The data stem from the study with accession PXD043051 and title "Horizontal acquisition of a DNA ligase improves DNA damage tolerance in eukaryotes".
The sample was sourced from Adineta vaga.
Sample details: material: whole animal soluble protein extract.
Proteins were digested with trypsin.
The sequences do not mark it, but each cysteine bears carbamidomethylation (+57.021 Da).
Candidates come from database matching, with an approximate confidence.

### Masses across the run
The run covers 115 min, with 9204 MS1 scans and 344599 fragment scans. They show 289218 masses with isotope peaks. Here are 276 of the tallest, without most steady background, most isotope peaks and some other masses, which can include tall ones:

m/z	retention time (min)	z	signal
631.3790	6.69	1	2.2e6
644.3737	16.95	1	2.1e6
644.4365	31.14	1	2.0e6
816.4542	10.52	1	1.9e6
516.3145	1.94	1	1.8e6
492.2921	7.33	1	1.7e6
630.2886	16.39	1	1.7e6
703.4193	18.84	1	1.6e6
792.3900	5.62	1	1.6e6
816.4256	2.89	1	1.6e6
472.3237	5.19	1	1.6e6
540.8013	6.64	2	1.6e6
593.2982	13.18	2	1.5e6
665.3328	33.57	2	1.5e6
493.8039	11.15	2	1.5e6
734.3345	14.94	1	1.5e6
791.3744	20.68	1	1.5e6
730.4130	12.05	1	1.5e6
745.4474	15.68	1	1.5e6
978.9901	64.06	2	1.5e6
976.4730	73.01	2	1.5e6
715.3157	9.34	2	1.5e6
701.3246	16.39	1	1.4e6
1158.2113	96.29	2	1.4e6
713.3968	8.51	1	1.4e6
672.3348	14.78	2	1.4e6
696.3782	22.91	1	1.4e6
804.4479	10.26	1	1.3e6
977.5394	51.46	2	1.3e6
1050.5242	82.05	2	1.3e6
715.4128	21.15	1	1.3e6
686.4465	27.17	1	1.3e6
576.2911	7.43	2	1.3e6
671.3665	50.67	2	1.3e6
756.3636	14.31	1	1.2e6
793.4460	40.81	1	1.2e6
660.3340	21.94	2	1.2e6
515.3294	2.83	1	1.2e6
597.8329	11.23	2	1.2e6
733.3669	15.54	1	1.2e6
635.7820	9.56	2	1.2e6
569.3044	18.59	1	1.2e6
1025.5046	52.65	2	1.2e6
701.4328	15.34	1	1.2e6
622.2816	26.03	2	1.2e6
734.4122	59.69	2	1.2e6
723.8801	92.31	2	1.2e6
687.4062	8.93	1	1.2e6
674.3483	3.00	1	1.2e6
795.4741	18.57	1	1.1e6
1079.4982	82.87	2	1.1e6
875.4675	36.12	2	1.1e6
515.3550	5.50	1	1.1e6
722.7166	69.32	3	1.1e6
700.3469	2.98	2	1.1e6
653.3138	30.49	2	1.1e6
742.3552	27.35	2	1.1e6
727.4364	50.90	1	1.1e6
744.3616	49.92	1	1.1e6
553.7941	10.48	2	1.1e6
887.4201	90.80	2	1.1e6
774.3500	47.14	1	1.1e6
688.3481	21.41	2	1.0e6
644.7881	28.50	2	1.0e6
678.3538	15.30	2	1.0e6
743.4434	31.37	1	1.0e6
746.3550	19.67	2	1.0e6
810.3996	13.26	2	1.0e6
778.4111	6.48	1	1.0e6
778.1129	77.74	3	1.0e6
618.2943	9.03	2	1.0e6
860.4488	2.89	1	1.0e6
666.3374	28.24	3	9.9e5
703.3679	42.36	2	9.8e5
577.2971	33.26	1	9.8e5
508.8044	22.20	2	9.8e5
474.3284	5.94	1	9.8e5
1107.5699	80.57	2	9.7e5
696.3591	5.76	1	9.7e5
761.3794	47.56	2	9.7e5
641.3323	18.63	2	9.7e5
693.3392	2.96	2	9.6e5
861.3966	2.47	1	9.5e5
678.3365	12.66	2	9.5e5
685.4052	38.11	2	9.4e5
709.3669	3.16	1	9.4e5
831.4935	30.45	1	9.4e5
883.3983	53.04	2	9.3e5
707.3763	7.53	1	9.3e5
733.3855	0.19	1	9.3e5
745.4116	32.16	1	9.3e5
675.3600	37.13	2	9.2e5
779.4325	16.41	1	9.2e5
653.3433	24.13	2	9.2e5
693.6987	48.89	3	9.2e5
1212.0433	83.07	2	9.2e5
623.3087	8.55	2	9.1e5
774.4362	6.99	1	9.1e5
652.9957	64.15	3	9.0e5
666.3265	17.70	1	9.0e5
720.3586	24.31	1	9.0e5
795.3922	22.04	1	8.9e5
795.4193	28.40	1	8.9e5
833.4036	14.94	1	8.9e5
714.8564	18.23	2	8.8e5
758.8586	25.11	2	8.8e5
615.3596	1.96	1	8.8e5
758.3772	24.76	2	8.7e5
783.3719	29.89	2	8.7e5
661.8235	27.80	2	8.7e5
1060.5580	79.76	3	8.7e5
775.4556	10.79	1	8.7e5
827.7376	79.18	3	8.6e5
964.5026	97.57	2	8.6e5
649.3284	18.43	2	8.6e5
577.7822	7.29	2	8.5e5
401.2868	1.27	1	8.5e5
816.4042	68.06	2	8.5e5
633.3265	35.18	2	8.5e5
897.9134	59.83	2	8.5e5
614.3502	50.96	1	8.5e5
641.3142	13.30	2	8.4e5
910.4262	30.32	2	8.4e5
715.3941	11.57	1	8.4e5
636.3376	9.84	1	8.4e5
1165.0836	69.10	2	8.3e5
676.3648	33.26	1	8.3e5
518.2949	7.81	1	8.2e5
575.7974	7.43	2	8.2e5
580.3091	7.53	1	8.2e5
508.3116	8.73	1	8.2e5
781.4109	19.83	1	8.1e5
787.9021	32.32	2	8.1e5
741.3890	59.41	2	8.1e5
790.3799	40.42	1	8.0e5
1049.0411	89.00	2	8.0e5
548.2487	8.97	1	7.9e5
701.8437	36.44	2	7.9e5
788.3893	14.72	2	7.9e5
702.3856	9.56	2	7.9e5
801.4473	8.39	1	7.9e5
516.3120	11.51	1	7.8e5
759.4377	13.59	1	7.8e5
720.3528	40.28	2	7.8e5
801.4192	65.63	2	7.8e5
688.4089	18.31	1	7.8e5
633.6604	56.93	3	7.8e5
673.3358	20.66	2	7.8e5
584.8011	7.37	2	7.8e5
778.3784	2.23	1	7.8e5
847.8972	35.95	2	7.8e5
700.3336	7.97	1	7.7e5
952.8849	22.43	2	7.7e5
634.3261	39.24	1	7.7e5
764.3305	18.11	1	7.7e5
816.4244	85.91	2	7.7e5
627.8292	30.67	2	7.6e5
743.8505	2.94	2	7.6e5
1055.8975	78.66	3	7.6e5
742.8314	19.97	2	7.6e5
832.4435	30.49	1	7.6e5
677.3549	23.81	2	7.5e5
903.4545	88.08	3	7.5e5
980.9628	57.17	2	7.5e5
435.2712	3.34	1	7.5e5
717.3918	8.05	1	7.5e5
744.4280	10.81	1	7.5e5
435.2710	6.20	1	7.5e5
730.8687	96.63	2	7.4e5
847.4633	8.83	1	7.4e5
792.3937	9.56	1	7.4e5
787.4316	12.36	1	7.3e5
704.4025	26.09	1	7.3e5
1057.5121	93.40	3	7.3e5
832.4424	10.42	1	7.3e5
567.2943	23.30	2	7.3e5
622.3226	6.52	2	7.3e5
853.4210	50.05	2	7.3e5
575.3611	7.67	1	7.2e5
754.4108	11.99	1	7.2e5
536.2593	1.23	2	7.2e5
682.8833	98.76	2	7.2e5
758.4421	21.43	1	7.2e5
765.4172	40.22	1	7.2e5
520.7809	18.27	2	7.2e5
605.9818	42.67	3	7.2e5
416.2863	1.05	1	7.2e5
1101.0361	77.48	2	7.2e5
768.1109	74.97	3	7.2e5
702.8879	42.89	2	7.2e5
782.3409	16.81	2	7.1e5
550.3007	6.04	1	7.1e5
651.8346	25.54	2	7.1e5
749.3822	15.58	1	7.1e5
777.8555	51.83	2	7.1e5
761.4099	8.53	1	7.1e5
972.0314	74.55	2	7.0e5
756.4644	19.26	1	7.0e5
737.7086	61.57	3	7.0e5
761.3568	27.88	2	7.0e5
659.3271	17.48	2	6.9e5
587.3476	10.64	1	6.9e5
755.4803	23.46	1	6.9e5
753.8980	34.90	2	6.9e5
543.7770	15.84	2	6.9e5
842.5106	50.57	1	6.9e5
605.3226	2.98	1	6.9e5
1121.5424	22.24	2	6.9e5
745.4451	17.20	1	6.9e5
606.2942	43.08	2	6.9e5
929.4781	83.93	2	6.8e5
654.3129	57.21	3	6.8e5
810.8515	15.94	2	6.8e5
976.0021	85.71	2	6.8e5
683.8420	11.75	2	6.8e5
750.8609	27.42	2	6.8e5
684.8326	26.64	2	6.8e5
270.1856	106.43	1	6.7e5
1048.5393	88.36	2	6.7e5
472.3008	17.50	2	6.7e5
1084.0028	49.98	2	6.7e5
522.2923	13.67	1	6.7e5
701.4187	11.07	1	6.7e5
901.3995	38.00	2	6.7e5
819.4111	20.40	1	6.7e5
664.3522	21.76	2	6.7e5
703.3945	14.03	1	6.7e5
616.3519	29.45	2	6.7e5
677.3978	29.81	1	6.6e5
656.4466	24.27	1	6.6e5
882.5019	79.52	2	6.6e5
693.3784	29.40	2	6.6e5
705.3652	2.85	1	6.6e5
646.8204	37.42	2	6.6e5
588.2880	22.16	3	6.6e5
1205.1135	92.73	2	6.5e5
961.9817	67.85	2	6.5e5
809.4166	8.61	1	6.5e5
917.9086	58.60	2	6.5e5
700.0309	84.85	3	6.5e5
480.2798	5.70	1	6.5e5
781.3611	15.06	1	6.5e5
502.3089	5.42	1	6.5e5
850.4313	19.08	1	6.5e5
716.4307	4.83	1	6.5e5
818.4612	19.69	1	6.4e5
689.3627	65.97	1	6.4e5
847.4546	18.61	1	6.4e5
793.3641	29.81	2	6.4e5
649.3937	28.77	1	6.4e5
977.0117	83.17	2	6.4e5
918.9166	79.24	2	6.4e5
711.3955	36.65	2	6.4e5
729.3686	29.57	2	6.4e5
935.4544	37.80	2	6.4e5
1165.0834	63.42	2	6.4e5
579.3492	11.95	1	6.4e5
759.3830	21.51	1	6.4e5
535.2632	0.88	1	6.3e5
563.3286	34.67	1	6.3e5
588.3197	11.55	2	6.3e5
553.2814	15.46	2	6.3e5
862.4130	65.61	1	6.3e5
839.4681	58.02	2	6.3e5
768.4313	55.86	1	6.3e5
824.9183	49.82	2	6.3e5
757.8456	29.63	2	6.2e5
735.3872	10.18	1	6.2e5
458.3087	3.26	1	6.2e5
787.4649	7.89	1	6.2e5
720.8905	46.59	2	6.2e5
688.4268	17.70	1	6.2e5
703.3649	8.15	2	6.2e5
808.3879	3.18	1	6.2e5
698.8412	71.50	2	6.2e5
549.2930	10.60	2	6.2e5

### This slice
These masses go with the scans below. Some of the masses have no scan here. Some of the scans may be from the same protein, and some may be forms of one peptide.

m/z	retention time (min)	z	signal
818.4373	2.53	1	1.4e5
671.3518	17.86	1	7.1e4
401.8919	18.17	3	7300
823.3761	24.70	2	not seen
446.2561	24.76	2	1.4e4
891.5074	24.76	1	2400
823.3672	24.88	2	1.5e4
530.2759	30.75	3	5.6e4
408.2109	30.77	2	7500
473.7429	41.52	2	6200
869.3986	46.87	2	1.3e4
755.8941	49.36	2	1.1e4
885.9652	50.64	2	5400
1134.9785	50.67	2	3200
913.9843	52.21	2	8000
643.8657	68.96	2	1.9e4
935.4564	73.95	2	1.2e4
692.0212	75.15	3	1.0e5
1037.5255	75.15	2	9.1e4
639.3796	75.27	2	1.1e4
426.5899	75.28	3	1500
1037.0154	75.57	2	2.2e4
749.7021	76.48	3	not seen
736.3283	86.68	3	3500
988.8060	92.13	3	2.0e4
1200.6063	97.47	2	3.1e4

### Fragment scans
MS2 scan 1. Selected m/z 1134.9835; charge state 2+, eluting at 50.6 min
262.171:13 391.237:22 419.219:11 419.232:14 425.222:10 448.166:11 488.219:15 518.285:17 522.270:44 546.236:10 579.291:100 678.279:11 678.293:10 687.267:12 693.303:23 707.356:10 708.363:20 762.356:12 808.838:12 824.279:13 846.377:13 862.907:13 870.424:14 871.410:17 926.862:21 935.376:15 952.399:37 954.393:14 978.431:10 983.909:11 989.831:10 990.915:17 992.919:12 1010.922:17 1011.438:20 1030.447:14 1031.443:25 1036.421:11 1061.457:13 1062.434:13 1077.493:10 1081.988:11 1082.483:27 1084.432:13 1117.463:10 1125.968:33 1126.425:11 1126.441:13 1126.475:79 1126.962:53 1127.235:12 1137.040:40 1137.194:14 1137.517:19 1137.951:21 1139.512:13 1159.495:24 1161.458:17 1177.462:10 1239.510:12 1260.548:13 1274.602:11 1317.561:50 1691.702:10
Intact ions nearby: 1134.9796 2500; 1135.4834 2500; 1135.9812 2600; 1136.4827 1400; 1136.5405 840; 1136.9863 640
Best match: FTGICNCVGTECYQGPYSR (confidence 99%)
Ion assignments: {"y5": 579.291, "precursor-NH3++": 1126.475, "y11": 1317.561, "y4": 522.270, "b8": 952.399, "precursor-H2O++": 1125.968, "y9": 1159.495, "b6": 693.303, "a4": 391.237, "y17++": 1010.922, "b8-NH3": 935.376, "b4": 419.232, "y7": 870.424, "y8": 1030.447, "y18++": 1061.457, "y10": 1260.548, "b11": 1239.510, "y3": 425.222, "y6": 707.356}

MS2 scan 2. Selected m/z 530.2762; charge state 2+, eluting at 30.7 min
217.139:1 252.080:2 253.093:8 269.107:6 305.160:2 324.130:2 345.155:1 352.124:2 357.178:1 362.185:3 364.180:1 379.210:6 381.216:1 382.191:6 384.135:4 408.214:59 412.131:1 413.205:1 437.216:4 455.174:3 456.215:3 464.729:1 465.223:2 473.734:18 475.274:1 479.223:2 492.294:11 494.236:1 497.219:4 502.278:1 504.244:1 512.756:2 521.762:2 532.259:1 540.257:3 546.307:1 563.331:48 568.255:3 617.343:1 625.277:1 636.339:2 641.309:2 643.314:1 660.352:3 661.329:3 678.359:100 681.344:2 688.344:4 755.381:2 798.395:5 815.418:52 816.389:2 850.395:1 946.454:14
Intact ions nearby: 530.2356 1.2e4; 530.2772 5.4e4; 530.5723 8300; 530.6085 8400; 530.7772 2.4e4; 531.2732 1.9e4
Best match: IMHDALGFR (confidence 99%)
Ion assignments: {"y6": 678.359, "y7++": 408.214, "y7": 815.418, "y5": 563.331, "y8++": 473.734, "y8": 946.454, "y4": 492.294, "int. HD": 253.093, "y3": 379.210, "int. MH": 269.107, "b3": 382.191, "y7-NH3": 798.395, "int. HDAL": 437.216, "int. MHD": 384.135, "b4": 497.219, "b5": 568.255, "int. MHDA": 455.174, "y6-H2O": 660.352, "y6-NH3": 661.329, "y3-NH3": 362.185, "b6": 681.344, "int. HDA": 324.130, "precursor-NH3++": 521.762, "y8-NH3++": 465.223, "y2-NH3": 305.160, "y5-NH3": 546.307, "b3-H2O": 364.180, "a2": 217.139, "int. DALG": 357.178, "y8-H2O++": 464.729}

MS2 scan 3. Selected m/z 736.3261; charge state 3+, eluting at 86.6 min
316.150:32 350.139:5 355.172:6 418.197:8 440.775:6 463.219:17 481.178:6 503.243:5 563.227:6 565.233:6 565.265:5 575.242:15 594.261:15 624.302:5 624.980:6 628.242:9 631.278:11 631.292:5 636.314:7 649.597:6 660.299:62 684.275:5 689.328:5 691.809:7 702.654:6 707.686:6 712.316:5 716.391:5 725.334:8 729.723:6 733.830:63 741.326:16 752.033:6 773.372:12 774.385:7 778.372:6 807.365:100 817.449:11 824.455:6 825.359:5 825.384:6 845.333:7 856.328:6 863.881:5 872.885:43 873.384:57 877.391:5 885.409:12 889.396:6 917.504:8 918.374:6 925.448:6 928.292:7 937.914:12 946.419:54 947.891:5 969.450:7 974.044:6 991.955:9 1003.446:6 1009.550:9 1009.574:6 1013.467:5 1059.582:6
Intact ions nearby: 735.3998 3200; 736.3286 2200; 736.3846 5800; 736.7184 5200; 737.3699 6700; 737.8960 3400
Best match: SDIFMFFGIDCTHITCSR (confidence 90%)
Ion assignments: {"y13++": 807.365, "y12++": 733.830, "y11++": 660.299, "y14++ isotope": 873.384, "y15++": 946.419, "y14++": 872.885, "b3": 316.150, "b4": 463.219, "b6": 741.326, "y9++": 575.242, "b5": 594.261, "y15-NH3++": 937.914, "y6": 773.372, "y15+++": 631.278, "y5": 636.314, "y14-H2O++": 863.881}

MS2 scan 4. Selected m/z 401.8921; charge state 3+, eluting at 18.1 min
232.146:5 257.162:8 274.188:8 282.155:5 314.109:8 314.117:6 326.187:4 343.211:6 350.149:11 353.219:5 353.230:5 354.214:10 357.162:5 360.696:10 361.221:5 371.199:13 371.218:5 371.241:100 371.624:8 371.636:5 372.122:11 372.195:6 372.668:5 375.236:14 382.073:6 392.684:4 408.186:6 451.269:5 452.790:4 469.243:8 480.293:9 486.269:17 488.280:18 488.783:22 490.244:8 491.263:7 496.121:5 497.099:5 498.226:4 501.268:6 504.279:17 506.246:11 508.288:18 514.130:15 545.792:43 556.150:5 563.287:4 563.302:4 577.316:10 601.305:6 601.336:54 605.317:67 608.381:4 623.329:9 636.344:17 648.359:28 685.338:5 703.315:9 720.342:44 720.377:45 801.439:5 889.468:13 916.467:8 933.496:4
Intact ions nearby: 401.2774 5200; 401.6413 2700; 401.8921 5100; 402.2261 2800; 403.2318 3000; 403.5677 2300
Best match: LDVRPHDPVR (confidence 50%); or IDVRPHDPVR (confidence 50%)
Ion assignments (best match): {"y3": 371.241, "y5-H2O": 605.317, "y6": 720.377, "y9++": 545.792, "y8++ isotope": 488.783, "y8++": 488.280, "y4": 486.269, "int. RPHD": 506.246, "int. PHD": 350.149, "y3-NH3": 354.214, "y6++": 360.696, "y5": 623.329, "y2": 274.188, "y2-NH3": 257.162, "y4-NH3": 469.243, "y3-H2O": 353.230}

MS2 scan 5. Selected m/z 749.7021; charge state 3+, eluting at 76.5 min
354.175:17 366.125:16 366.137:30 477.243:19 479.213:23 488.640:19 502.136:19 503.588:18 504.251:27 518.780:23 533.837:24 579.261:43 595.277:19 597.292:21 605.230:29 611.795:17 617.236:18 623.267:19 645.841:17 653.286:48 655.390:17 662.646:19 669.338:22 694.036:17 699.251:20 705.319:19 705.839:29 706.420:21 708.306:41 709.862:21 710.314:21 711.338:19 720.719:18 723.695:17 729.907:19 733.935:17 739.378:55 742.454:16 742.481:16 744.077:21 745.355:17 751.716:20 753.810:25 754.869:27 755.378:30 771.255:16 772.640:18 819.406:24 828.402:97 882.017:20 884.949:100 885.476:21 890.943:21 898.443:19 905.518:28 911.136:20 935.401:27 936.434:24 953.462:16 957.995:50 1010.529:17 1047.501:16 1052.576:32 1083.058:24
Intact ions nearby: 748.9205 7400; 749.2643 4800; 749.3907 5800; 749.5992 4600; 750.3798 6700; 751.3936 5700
Best match: SDYILFVTSVDRPFSESER (confidence 60%)
Ion assignments: {"y15++": 884.949, "y14++": 828.402, "b6": 739.378, "y13++ isotope": 755.378, "y8++": 504.251, "y13++": 754.869, "y14-H2O++": 819.406, "b4": 479.213, "b3": 366.125}

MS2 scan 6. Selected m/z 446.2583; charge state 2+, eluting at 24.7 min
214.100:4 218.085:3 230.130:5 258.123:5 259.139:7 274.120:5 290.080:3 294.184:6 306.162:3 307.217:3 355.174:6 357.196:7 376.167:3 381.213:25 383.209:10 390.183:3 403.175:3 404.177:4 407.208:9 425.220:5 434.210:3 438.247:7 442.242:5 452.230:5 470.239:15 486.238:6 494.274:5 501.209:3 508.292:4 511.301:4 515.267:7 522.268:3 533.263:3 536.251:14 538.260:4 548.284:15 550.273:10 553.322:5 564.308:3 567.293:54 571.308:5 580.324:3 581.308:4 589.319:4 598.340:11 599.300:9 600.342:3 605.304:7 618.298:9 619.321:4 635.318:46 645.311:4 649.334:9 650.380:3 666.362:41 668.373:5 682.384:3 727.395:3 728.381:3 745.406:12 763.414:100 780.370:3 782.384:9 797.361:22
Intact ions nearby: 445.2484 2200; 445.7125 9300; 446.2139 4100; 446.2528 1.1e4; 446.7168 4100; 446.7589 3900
Best match: KPVWSFK (confidence 99%)
Ion assignments: {"y6": 763.414, "y4": 567.293, "y5": 666.362, "y3": 381.213, "int. PVWS": 470.239, "b6": 745.406, "b5": 598.340, "y4-NH3": 550.273, "int. PVW": 383.209, "y5-NH3": 649.334, "y2": 294.184, "int. WS": 274.120, "b4-NH3": 494.274, "b4": 511.301, "b5-NH3": 581.308, "b5-H2O": 580.324, "b6-NH3": 728.381, "b6-H2O": 727.395, "b3-H2O": 307.217}

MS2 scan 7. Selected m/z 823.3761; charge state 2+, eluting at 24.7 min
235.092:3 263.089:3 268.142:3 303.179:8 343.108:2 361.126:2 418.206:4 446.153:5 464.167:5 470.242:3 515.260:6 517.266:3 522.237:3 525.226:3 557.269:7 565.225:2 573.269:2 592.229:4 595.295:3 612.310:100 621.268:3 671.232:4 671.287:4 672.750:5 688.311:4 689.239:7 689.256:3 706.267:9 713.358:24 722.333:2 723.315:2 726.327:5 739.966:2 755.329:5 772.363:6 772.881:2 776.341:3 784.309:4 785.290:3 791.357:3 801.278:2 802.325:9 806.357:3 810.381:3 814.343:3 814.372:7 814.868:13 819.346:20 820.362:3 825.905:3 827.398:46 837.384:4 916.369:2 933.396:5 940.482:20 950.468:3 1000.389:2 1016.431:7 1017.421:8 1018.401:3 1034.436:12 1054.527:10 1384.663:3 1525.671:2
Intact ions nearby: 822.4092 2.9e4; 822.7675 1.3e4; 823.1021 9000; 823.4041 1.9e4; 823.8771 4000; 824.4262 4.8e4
Best match: MMSNQNINTPPDQR (confidence 99%)
Ion assignments: {"y5": 612.310, "y7": 827.398, "y6": 713.358, "b7": 819.346, "y8": 940.482, "precursor-NH3++": 814.868, "b9": 1034.436, "y9": 1054.527, "b6": 706.267, "b7-NH3": 802.325, "y2": 303.179, "b9-NH3": 1017.421, "b6-NH3": 689.239, "b9-H2O": 1016.431, "precursor-H2O++": 814.372, "y4": 515.260, "b4": 464.167, "b8": 933.396, "b4-H2O": 446.153, "y3": 418.206, "b5": 592.229, "a7": 791.357, "y5-NH3": 595.295, "y7-NH3": 810.381, "b2": 263.089, "a2": 235.092, "b8-NH3": 916.369}

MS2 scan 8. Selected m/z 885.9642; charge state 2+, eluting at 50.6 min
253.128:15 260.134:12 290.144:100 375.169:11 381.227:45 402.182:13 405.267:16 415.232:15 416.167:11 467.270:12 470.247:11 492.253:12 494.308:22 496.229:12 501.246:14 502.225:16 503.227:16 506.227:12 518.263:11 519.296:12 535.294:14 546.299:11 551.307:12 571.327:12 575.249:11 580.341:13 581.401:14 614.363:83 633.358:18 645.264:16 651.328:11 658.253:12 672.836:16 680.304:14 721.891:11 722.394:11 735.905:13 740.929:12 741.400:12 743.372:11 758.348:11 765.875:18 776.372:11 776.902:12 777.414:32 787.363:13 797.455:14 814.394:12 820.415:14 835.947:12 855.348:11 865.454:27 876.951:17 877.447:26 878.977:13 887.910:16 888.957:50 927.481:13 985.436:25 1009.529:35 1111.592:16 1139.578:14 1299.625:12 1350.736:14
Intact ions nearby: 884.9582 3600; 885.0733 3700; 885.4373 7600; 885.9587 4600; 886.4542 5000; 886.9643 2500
Best match: TWAVVLVSQREPDDR (confidence 20%); or FNGTVIEGNMNVIPHK isolated at M+1 (confidence 15%)
Ion assignments (best match): {"y2": 290.144, "precursor-NH3++": 877.447, "y8-NH3": 985.436, "precursor-H2O++": 876.951, "y4": 502.225, "y6": 787.363, "b13++": 741.400, "a2": 260.134}

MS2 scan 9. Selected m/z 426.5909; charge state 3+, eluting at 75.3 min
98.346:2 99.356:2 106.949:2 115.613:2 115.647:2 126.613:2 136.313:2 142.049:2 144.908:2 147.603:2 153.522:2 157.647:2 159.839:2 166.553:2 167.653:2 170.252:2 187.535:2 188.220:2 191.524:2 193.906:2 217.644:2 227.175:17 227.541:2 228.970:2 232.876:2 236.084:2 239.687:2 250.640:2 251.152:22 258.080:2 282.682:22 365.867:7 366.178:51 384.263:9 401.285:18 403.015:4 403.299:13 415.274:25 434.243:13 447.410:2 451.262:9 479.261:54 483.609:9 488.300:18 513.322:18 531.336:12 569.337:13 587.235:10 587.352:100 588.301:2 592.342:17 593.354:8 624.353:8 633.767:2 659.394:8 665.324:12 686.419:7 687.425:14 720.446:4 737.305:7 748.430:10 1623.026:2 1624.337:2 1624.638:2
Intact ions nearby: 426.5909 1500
Best match: DLHILVGELIR (confidence 99%)
Ion assignments: {"y5": 587.352, "b4": 479.261, "b3": 366.178, "int. LH": 251.152, "y3": 401.285, "int. IL": 227.175, "b5": 592.342, "y5-H2O": 569.337, "b7": 748.430, "a4": 451.262, "y3-NH3": 384.263, "y6": 686.419}

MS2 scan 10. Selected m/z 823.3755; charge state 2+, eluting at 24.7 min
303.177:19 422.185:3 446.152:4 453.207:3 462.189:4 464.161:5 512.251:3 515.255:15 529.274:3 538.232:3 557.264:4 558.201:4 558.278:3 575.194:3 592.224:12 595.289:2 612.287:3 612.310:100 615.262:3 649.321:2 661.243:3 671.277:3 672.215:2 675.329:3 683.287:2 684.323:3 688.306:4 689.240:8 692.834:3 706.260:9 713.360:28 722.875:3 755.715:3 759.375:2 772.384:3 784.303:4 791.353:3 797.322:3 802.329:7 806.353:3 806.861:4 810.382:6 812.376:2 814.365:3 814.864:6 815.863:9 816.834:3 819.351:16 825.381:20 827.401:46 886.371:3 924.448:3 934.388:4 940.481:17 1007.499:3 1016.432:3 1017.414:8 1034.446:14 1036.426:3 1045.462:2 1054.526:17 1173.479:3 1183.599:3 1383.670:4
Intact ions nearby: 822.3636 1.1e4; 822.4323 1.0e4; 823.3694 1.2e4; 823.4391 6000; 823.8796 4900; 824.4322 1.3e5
The same precursor as scan 7 and at about the same time. Shared peaks include that scan's b9, y2, y4, y5, y6, y7, y8 and y9.
Best match: MMSNQNINTPPDQR (confidence 99%)
Ion assignments: {"y5": 612.310, "y7": 827.401, "y6": 713.360, "y2": 303.177, "y9": 1054.526, "y8": 940.481, "b7": 819.351, "y4": 515.255, "b9": 1034.446, "b5": 592.224, "b6": 706.260, "b6-NH3": 689.240, "b9-NH3": 1017.414, "b7-NH3": 802.329, "y7-NH3": 810.382, "precursor-NH3++": 814.864, "b4": 464.161, "b4-H2O": 446.152, "y12": 1383.670, "precursor-H2O++": 814.365, "b9-H2O": 1016.432, "b5-NH3": 575.194, "a7": 791.353, "y5-NH3": 595.289}

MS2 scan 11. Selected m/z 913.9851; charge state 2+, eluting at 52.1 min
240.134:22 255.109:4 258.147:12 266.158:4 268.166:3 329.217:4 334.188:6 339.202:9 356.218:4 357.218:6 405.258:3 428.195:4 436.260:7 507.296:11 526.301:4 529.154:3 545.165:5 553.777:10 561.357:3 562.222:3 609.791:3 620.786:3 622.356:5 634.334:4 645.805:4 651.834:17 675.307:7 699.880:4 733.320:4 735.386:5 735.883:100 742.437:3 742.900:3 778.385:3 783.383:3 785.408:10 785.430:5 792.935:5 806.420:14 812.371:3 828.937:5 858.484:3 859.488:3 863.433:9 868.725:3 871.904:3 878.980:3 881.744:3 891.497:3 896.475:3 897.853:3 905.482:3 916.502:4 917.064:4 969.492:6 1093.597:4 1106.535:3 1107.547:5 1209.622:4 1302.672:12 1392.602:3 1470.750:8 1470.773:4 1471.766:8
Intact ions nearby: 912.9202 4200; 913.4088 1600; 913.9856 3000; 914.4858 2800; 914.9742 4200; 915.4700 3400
Best match: AVSVPAPVHYATLCVSR (confidence 99%)
Ion assignments: {"y13++": 735.883, "b3-H2O": 240.134, "y11++": 651.834, "y7": 806.420, "y11": 1302.672, "b3": 258.147, "b6-H2O": 507.296, "y9++": 553.777, "y14++": 785.408, "b4-H2O": 339.202, "y13 isotope": 1471.766, "y13": 1470.750, "b5-H2O": 436.260, "int. PVH": 334.188, "y8": 969.492, "b4": 357.218, "b7": 622.356, "y6": 735.386, "y15++": 828.937, "a4": 329.217, "y5": 634.334, "precursor-NH3++": 905.482, "int. VPA": 268.166, "y9": 1106.535, "b9": 858.484}

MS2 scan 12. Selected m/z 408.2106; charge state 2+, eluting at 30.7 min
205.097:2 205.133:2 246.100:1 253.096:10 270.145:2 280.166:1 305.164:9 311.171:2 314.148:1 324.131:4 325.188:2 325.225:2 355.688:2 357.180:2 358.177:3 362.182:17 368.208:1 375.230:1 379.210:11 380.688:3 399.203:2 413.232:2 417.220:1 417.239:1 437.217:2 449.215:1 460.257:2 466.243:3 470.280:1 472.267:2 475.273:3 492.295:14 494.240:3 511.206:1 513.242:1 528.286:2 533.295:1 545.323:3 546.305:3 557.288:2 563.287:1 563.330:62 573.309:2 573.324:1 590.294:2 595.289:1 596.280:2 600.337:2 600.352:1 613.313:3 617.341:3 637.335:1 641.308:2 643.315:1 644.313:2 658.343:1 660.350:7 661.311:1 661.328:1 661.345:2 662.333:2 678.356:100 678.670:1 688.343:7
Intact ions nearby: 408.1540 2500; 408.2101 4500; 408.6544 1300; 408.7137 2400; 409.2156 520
Against scan 2, the neutral mass is about 244.13 Da lighter. The two peak together, so the shorter may have broken off the longer in the ion source. Recurring here: that scan's y3, y4, y5 and y6. Shifted by that mass: scan 2's b4 to 253.096 (b2 here), b5 to 324.131 (b3 here), b6 to 437.217 (b4 here).
Best match: HDALGFR (confidence 99%)
Ion assignments: {"y6": 678.356, "y5": 563.330, "y3-NH3": 362.182, "y4": 492.295, "y3": 379.210, "b2": 253.096, "y2-NH3": 305.164, "y6-H2O": 660.350, "b3": 324.131, "y5-NH3": 546.305, "b5": 494.240, "a6": 613.313, "a5": 466.243, "y4-NH3": 475.273, "precursor-H2O++": 399.203, "int. DALG": 357.180, "b4": 437.217, "b6": 641.308, "int. GF": 205.097, "y6-NH3": 661.328}

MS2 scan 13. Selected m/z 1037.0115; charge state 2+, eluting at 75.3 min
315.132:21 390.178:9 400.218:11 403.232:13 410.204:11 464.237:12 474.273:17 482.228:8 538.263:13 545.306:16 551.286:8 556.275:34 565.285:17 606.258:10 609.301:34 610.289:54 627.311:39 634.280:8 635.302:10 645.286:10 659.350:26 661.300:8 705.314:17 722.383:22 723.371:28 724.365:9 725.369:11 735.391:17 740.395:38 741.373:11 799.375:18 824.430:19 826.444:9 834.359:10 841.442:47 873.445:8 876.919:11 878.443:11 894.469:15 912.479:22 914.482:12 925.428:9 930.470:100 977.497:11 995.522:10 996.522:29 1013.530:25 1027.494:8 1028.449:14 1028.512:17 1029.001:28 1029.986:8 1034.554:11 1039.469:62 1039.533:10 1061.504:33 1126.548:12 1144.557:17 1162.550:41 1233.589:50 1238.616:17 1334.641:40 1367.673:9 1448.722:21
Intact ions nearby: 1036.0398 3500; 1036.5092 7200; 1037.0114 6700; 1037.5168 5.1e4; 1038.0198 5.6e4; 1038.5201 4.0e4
Best match: unknown

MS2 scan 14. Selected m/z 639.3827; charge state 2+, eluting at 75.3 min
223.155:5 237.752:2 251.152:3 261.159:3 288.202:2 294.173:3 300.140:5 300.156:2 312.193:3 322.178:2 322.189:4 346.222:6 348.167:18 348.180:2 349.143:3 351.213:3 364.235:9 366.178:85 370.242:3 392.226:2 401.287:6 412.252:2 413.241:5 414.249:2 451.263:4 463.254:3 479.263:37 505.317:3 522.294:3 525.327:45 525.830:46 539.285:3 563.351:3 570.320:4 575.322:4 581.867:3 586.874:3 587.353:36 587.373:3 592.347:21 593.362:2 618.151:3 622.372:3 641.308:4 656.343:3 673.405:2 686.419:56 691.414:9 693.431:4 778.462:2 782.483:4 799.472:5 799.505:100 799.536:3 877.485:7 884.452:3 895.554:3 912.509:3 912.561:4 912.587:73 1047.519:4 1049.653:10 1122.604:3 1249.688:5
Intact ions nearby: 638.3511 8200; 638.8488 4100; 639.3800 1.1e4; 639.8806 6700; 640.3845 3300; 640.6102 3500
Same neutral mass as scan 9, at another charge and at about the same time. Recurring here: scan 9's b3, b4, b5, y3, y5 and y6.
Best match: DLHILVGELIR (confidence 99%)
Ion assignments: {"y7": 799.505, "b3": 366.178, "y8": 912.587, "y6": 686.419, "y9++ isotope": 525.830, "y9++": 525.327, "b4": 479.263, "y5": 587.353, "b5": 592.347, "b3-H2O": 348.167, "y9": 1049.653, "int. LHI": 364.235, "b6": 691.414, "b8": 877.485, "y3": 401.287, "int. GELI": 413.241, "int. LH-CO": 223.155, "y5-NH3": 570.320, "y7-NH3": 782.483, "y10++": 581.867, "y8-NH3": 895.554, "int. LH": 251.152, "y2": 288.202, "int. GEL": 300.156, "b6-H2O": 673.405}

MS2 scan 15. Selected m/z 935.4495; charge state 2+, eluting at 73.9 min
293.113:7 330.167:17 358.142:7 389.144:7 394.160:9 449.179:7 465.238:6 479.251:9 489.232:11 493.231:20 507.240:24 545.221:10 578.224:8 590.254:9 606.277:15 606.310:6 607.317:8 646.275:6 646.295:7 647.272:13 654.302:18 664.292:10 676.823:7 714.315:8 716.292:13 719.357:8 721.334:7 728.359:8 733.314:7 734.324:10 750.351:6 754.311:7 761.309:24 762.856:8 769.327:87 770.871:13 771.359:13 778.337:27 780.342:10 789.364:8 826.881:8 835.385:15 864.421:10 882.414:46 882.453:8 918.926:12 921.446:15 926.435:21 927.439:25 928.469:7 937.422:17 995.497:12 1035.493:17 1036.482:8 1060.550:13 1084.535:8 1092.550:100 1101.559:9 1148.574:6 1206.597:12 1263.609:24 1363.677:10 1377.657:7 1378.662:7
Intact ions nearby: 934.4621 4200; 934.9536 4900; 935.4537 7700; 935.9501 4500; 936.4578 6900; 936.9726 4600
Best match: no peptide assigned

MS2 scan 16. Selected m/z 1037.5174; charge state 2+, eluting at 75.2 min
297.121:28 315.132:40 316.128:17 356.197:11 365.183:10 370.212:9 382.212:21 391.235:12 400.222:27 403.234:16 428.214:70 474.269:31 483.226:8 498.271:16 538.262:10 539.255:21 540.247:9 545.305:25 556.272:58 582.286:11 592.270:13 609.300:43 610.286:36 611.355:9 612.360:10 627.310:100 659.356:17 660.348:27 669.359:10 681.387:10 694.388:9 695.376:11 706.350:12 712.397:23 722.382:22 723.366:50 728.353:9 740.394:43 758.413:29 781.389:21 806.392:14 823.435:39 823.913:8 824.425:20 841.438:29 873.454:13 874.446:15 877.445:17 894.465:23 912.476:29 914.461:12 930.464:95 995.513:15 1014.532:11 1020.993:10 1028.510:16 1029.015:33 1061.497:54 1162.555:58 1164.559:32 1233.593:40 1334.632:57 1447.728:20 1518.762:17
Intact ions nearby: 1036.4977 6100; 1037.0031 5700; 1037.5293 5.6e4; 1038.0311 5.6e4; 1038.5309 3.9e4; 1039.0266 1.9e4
Best match: EANLQALTATMGDVNAAVER (confidence 99%)
Ion assignments: {"b6": 627.310, "y9": 930.464, "b4": 428.214, "b5": 556.272, "y11": 1162.555, "y13": 1334.632, "y10": 1061.497, "b7-NH3": 723.366, "b7": 740.394, "b6-H2O": 609.300, "b3": 315.132, "y12": 1233.593, "b8-H2O": 823.435, "b6-NH3": 610.286, "precursor-NH3++": 1029.015, "y4": 474.269, "y7": 758.413, "b8": 841.438, "b9": 912.476, "b3-H2O": 297.121, "a4": 400.222, "y5": 545.305, "b9-H2O": 894.465, "a7": 712.397, "b7-H2O": 722.382, "b5-NH3": 539.255, "b8-NH3": 824.425, "y14": 1447.728, "y6": 659.356, "y15": 1518.762, "precursor-H2O++": 1028.510, "y3": 403.234, "b10-H2O": 995.513, "y8": 873.454, "b5-H2O": 538.262, "y16++": 823.913}

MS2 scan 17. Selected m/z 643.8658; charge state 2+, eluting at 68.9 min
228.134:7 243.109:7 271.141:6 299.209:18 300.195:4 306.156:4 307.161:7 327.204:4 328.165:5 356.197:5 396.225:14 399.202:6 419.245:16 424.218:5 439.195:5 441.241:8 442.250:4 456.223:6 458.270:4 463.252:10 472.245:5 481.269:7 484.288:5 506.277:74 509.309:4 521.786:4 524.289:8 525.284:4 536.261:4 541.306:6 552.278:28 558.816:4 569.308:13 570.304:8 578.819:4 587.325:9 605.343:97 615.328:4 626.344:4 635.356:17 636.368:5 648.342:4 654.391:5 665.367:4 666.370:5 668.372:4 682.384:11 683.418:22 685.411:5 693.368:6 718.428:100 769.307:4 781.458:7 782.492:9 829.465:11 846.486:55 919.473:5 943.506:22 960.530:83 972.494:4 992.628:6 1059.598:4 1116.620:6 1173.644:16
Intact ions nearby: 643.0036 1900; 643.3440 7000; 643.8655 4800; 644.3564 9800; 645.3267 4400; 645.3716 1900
Best match: LGGVNQLVSLMR (confidence 99%)
Ion assignments: {"y6": 718.428, "y5": 605.343, "y8": 960.530, "y4": 506.277, "y7": 846.486, "b6-NH3": 552.278, "y8-NH3": 943.506, "a4": 299.209, "precursor-NH3++": 635.356, "y3": 419.245, "y11": 1173.644, "b6": 569.308, "b7": 682.384, "y7-NH3": 829.465, "y11++": 587.325, "b5": 441.241, "int. NQ": 243.109, "b8": 781.458, "b3": 228.134, "int. GVN": 271.141, "int. GVNQ": 399.202, "a6": 541.306, "y10": 1116.620, "b5-NH3": 424.218, "a7": 654.391, "y9": 1059.598, "y11-NH3++": 578.819, "int. LVS": 300.195, "y2": 306.156, "y10++": 558.816, "b4": 327.204, "b7-NH3": 665.367, "y9-NH3++": 521.786}

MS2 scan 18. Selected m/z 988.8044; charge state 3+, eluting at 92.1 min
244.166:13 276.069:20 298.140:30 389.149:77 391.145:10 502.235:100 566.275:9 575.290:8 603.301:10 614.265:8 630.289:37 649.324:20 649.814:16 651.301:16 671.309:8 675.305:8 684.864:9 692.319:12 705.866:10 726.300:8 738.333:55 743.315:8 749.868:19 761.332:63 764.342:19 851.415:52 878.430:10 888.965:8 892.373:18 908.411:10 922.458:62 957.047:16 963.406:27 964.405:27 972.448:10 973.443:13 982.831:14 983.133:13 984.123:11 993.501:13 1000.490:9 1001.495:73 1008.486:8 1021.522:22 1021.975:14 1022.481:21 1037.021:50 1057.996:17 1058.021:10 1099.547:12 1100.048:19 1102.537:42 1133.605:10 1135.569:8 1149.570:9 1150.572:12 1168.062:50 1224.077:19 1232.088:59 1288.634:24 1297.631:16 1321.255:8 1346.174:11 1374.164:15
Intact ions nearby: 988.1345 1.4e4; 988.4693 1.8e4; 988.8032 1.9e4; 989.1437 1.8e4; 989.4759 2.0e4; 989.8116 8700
Best match: QQSLPSHHPHLAMSYDNIGTVNQSM(ox)R (confidence 60%)
Ion assignments: {"y7": 851.415, "y9": 1021.522, "y5": 651.301, "precursor-NH3+++": 983.133, "b10 isotope": 1150.572, "b17++": 972.448, "b10": 1149.570, "y10": 1135.569, "b10++": 575.290}

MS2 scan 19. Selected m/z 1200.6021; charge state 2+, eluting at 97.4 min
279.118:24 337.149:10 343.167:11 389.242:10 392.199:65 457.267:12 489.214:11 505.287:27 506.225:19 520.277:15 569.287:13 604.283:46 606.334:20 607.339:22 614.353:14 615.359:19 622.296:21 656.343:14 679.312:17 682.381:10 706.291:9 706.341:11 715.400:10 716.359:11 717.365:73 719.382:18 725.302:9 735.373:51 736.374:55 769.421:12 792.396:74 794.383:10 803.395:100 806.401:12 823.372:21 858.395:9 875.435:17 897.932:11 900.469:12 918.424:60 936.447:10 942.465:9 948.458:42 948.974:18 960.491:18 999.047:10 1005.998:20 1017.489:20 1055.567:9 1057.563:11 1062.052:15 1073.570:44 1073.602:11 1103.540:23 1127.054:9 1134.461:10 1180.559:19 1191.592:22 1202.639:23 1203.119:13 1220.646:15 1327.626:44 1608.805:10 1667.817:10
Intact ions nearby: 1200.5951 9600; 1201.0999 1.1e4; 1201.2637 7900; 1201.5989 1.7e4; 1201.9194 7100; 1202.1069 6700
Best match: MFLITEGPAIFYVDPDAMELK (confidence 99%)
Ion assignments: {"y7": 803.395, "b7": 792.396, "b6-H2O": 717.365, "b3": 392.199, "y8": 918.424, "b6": 735.373, "y11": 1327.626, "b10": 1073.570, "y17++": 948.458, "b4": 505.287, "b2": 279.118, "b11-H2O": 1202.639, "precursor-H2O++": 1191.592, "b5": 606.334, "y9": 1017.489, "y10": 1180.559, "b9": 960.491, "y4": 520.277, "b11": 1220.646, "int. LITE": 457.267, "y16++": 897.932, "y6": 706.341, "y14": 1608.805, "y3": 389.242, "b10-H2O": 1055.567, "b9-H2O": 942.465}
Probable second peptide in the scan: DVQYSMVLDVFDLCTPELQK/2 at m/z 1200.58, with b4 506.225, y5 614.353, y6 715.400, y7 875.435, b8 936.447, y9 1103.540

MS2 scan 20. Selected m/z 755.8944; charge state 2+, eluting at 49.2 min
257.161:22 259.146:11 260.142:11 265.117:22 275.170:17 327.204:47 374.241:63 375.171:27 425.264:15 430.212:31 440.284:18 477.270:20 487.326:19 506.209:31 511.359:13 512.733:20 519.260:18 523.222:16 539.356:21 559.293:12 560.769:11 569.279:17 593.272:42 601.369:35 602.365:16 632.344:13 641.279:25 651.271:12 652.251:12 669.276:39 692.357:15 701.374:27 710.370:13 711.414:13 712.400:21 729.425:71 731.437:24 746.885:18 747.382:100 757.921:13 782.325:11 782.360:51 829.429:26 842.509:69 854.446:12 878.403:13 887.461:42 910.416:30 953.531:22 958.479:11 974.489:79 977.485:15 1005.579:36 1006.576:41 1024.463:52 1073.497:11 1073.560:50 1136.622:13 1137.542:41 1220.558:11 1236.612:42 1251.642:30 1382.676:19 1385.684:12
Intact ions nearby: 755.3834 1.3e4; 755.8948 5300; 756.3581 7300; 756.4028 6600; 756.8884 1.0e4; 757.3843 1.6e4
Best match: KMDMYIQNLVQK (confidence 99%)
Ion assignments: {"precursor-NH3++": 747.382, "y6": 729.425, "y7": 842.509, "y3": 374.241, "b8": 1024.463, "b6": 782.360, "int. NLV": 327.204, "b10": 1236.612, "y8 isotope": 1006.576, "b9": 1137.542, "b5": 669.276, "y8": 1005.579, "y5": 601.369, "b4": 506.209, "b7": 910.416, "y10": 1251.642, "b3": 375.171, "a5": 641.279, "y2-H2O": 257.161, "y6-NH3": 712.400, "b8++": 512.733, "y11": 1382.676, "y4": 487.326, "precursor-H2O++": 746.885, "int. YIQN": 519.260, "b9++": 569.279, "y2": 275.170, "int. DMYI": 523.222, "y9": 1136.622, "b5-H2O": 651.271, "b5-NH3": 652.251, "b2": 260.142, "b9-NH3++": 560.769}

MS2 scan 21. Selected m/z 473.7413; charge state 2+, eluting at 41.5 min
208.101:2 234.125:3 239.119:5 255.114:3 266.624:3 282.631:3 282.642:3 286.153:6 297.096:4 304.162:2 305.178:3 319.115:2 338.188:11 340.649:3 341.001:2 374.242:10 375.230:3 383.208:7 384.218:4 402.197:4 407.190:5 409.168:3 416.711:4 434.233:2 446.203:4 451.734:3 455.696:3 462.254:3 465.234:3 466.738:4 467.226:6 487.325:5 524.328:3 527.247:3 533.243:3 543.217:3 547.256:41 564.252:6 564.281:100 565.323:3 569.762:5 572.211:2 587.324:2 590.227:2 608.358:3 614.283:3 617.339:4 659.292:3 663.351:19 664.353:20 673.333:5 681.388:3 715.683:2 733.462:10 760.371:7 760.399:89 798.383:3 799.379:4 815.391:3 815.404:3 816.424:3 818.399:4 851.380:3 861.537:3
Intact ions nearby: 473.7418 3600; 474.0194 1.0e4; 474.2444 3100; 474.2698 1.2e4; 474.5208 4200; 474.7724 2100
Best match: WPVPYER (confidence 98%)
Ion assignments: {"y4": 564.281, "y6": 760.399, "y4-NH3": 547.256, "y5": 663.351, "b3": 383.208, "y3": 467.226, "y2-H2O": 286.153, "y4++": 282.642, "precursor-NH3++": 465.234, "b4-H2O": 462.254, "y2": 304.162}

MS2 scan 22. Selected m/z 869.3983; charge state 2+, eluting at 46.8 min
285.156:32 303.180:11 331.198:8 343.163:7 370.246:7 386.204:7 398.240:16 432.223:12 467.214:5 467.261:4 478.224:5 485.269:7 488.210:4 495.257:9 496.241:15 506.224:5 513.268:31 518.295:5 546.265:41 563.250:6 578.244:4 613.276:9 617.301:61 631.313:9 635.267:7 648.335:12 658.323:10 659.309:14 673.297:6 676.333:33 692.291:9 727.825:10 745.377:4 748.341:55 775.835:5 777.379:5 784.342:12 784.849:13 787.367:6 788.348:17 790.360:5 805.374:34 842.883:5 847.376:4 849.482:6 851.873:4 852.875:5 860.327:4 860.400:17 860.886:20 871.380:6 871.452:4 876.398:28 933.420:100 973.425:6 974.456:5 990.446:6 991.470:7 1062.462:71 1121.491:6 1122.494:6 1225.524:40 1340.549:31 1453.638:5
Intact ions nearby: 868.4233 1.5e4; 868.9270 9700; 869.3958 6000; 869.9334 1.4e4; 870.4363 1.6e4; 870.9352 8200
Best match: GLNLDYEGQMANEQR (confidence 99%)
Ion assignments: {"y8": 933.420, "y9": 1062.462, "y5": 617.301, "y6": 748.341, "y4": 546.265, "y10": 1225.524, "b7": 805.374, "b6": 676.333, "b3": 285.156, "y11": 1340.549, "b5": 513.268, "y7": 876.398, "precursor-NH3++": 860.886, "precursor-H2O++": 860.400, "b7-NH3": 788.348, "b4": 398.240, "b5-NH3": 496.241, "b6-NH3": 659.309, "y13++ isotope": 784.849, "a6": 648.335, "y13++": 784.342, "y3": 432.223, "y2": 303.180, "b6-H2O": 658.323, "b5-H2O": 495.257, "y10++": 613.276, "int. NLD": 343.163, "a5": 485.269, "a4": 370.246, "b7-H2O": 787.367, "b9": 990.446, "b10 isotope": 1122.494, "b10": 1121.491, "b9-NH3": 973.425, "y12": 1453.638, "y8++": 467.214, "y13-NH3++": 775.835, "a7": 777.379, "int. NLDY": 506.224}

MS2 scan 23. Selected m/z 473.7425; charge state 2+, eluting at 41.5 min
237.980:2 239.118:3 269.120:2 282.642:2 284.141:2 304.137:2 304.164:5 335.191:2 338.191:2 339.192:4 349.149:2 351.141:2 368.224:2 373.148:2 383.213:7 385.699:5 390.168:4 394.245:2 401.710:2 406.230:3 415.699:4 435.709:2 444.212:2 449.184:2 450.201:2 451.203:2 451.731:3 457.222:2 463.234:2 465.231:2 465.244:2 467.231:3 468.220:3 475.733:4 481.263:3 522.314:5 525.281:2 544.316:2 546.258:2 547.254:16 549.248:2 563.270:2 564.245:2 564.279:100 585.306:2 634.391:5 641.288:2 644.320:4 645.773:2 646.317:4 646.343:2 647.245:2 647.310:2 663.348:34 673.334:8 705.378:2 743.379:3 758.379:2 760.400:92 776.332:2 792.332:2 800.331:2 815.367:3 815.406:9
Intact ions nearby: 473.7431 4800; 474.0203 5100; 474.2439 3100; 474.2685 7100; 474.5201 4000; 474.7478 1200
Same precursor as scan 21 and at about the same time. Shared peaks include that scan's b3, y2, y3, y4, y4++, y5 and y6.
Best match: WPVPYER (confidence 98%)
Ion assignments: {"y4": 564.279, "y6": 760.400, "y5": 663.348, "y4-NH3": 547.254, "b3": 383.213, "y2": 304.164, "y5-NH3": 646.317, "int. PYE": 390.168, "y6-NH3": 743.379, "y3": 467.231, "y4++": 282.642, "precursor-NH3++": 465.231, "b2": 284.141, "y3-NH3": 450.201, "y4-H2O": 546.258}

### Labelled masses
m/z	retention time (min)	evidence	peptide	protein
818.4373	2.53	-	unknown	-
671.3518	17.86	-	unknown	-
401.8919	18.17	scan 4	LDVRPHDPVR (I or L uncertain)	Uncharacterized protein (A0A814Z1N2)
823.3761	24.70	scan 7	MMSNQNINTPPDQR	Ubiquilin (A0A815MFJ7)
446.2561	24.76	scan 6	KPVWSFK	Netrin-1 (A0A814EQB1)
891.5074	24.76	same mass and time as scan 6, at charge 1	KPVWSFK	Netrin-1 (A0A814EQB1)
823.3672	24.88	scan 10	MMSNQNINTPPDQR	Ubiquilin (A0A815MFJ7)
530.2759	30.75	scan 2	IMHDALGFR	Netrin-1 (A0A814EQB1)
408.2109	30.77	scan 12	HDALGFR	Netrin-1 (A0A814EQB1)
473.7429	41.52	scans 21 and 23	WPVPYER	Netrin-1 (A0A814EQB1)
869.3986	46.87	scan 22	GLNLDYEGQMANEQR	Uncharacterized protein (A0A814Z1N2)
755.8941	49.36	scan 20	KMDMYIQNLVQK	Uncharacterized protein (A0A814Z1N2)
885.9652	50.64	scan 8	TWAVVLVSQREPDDR (only a guess)	Uncharacterized protein (A0A814Z1N2), if the peptide is right
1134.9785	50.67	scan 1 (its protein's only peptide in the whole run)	FTGICNCVGTECYQGPYSR	EGF-like domain-containing protein (A0A816FKV4) (rests on one peptide)
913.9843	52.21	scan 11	AVSVPAPVHYATLCVSR	Uncharacterized protein (A0A814Z1N2)
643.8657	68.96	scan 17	LGGVNQLVSLMR	Uncharacterized protein (A0A814Z1N2)
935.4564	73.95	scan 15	unknown	-
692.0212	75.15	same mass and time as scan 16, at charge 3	EANLQALTATMGDVNAAVER	Ubiquilin (A0A815MFJ7)
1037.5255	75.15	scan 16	EANLQALTATMGDVNAAVER	Ubiquilin (A0A815MFJ7)
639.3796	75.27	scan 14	DLHILVGELIR	Uncharacterized protein (A0A814Z1N2)
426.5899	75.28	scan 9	DLHILVGELIR	Uncharacterized protein (A0A814Z1N2)
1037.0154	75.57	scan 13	unknown	-
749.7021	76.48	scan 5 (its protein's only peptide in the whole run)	SDYILFVTSVDRPFSESER (uncertain)	Tr-type G domain-containing protein (A0A814DCU4), if the peptide is right (rests on one peptide)
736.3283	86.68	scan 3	SDIFMFFGIDCTHITCSR	Uncharacterized protein (A0A814Z1N2)
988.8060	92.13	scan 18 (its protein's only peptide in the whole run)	QQSLPSHHPHLAMSYDNIGTVNQSM(ox)R (uncertain)	Tetratricopeptide repeat protein (A0A814PX37), if the peptide is right (rests on one peptide)
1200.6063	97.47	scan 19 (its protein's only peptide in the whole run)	MFLITEGPAIFYVDPDAMELK	3-phosphoinositide-dependent protein kinase 1 (A0A813SYV4) (rests on one peptide)

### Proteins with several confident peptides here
- Scans 2, 6, 12, 21 and 23: 4 peptides of Netrin-1 (EDS130_LOCUS13449, A0A814EQB1, Adineta ricciae). These scans cover residues 972-978, 1023-1029 and 1039-1047 of its 1282 residues.
- Scans 3, 4, 9, 11, 14, 17, 20 and 22: 7 peptides of Uncharacterized protein (EDS130_LOCUS27226, A0A814Z1N2, Adineta ricciae). These scans cover residues 236-245, 643-654, 659-670, 679-696, 736-746 and 890-921 of its 962 residues. Scan 8 may belong here too.
- Scans 7, 10 and 16: 2 peptides of Ubiquilin (XAT740_LOCUS35022, A0A815MFJ7, Adineta ricciae). These scans cover residues 635-648 and 665-684 of its 689 residues.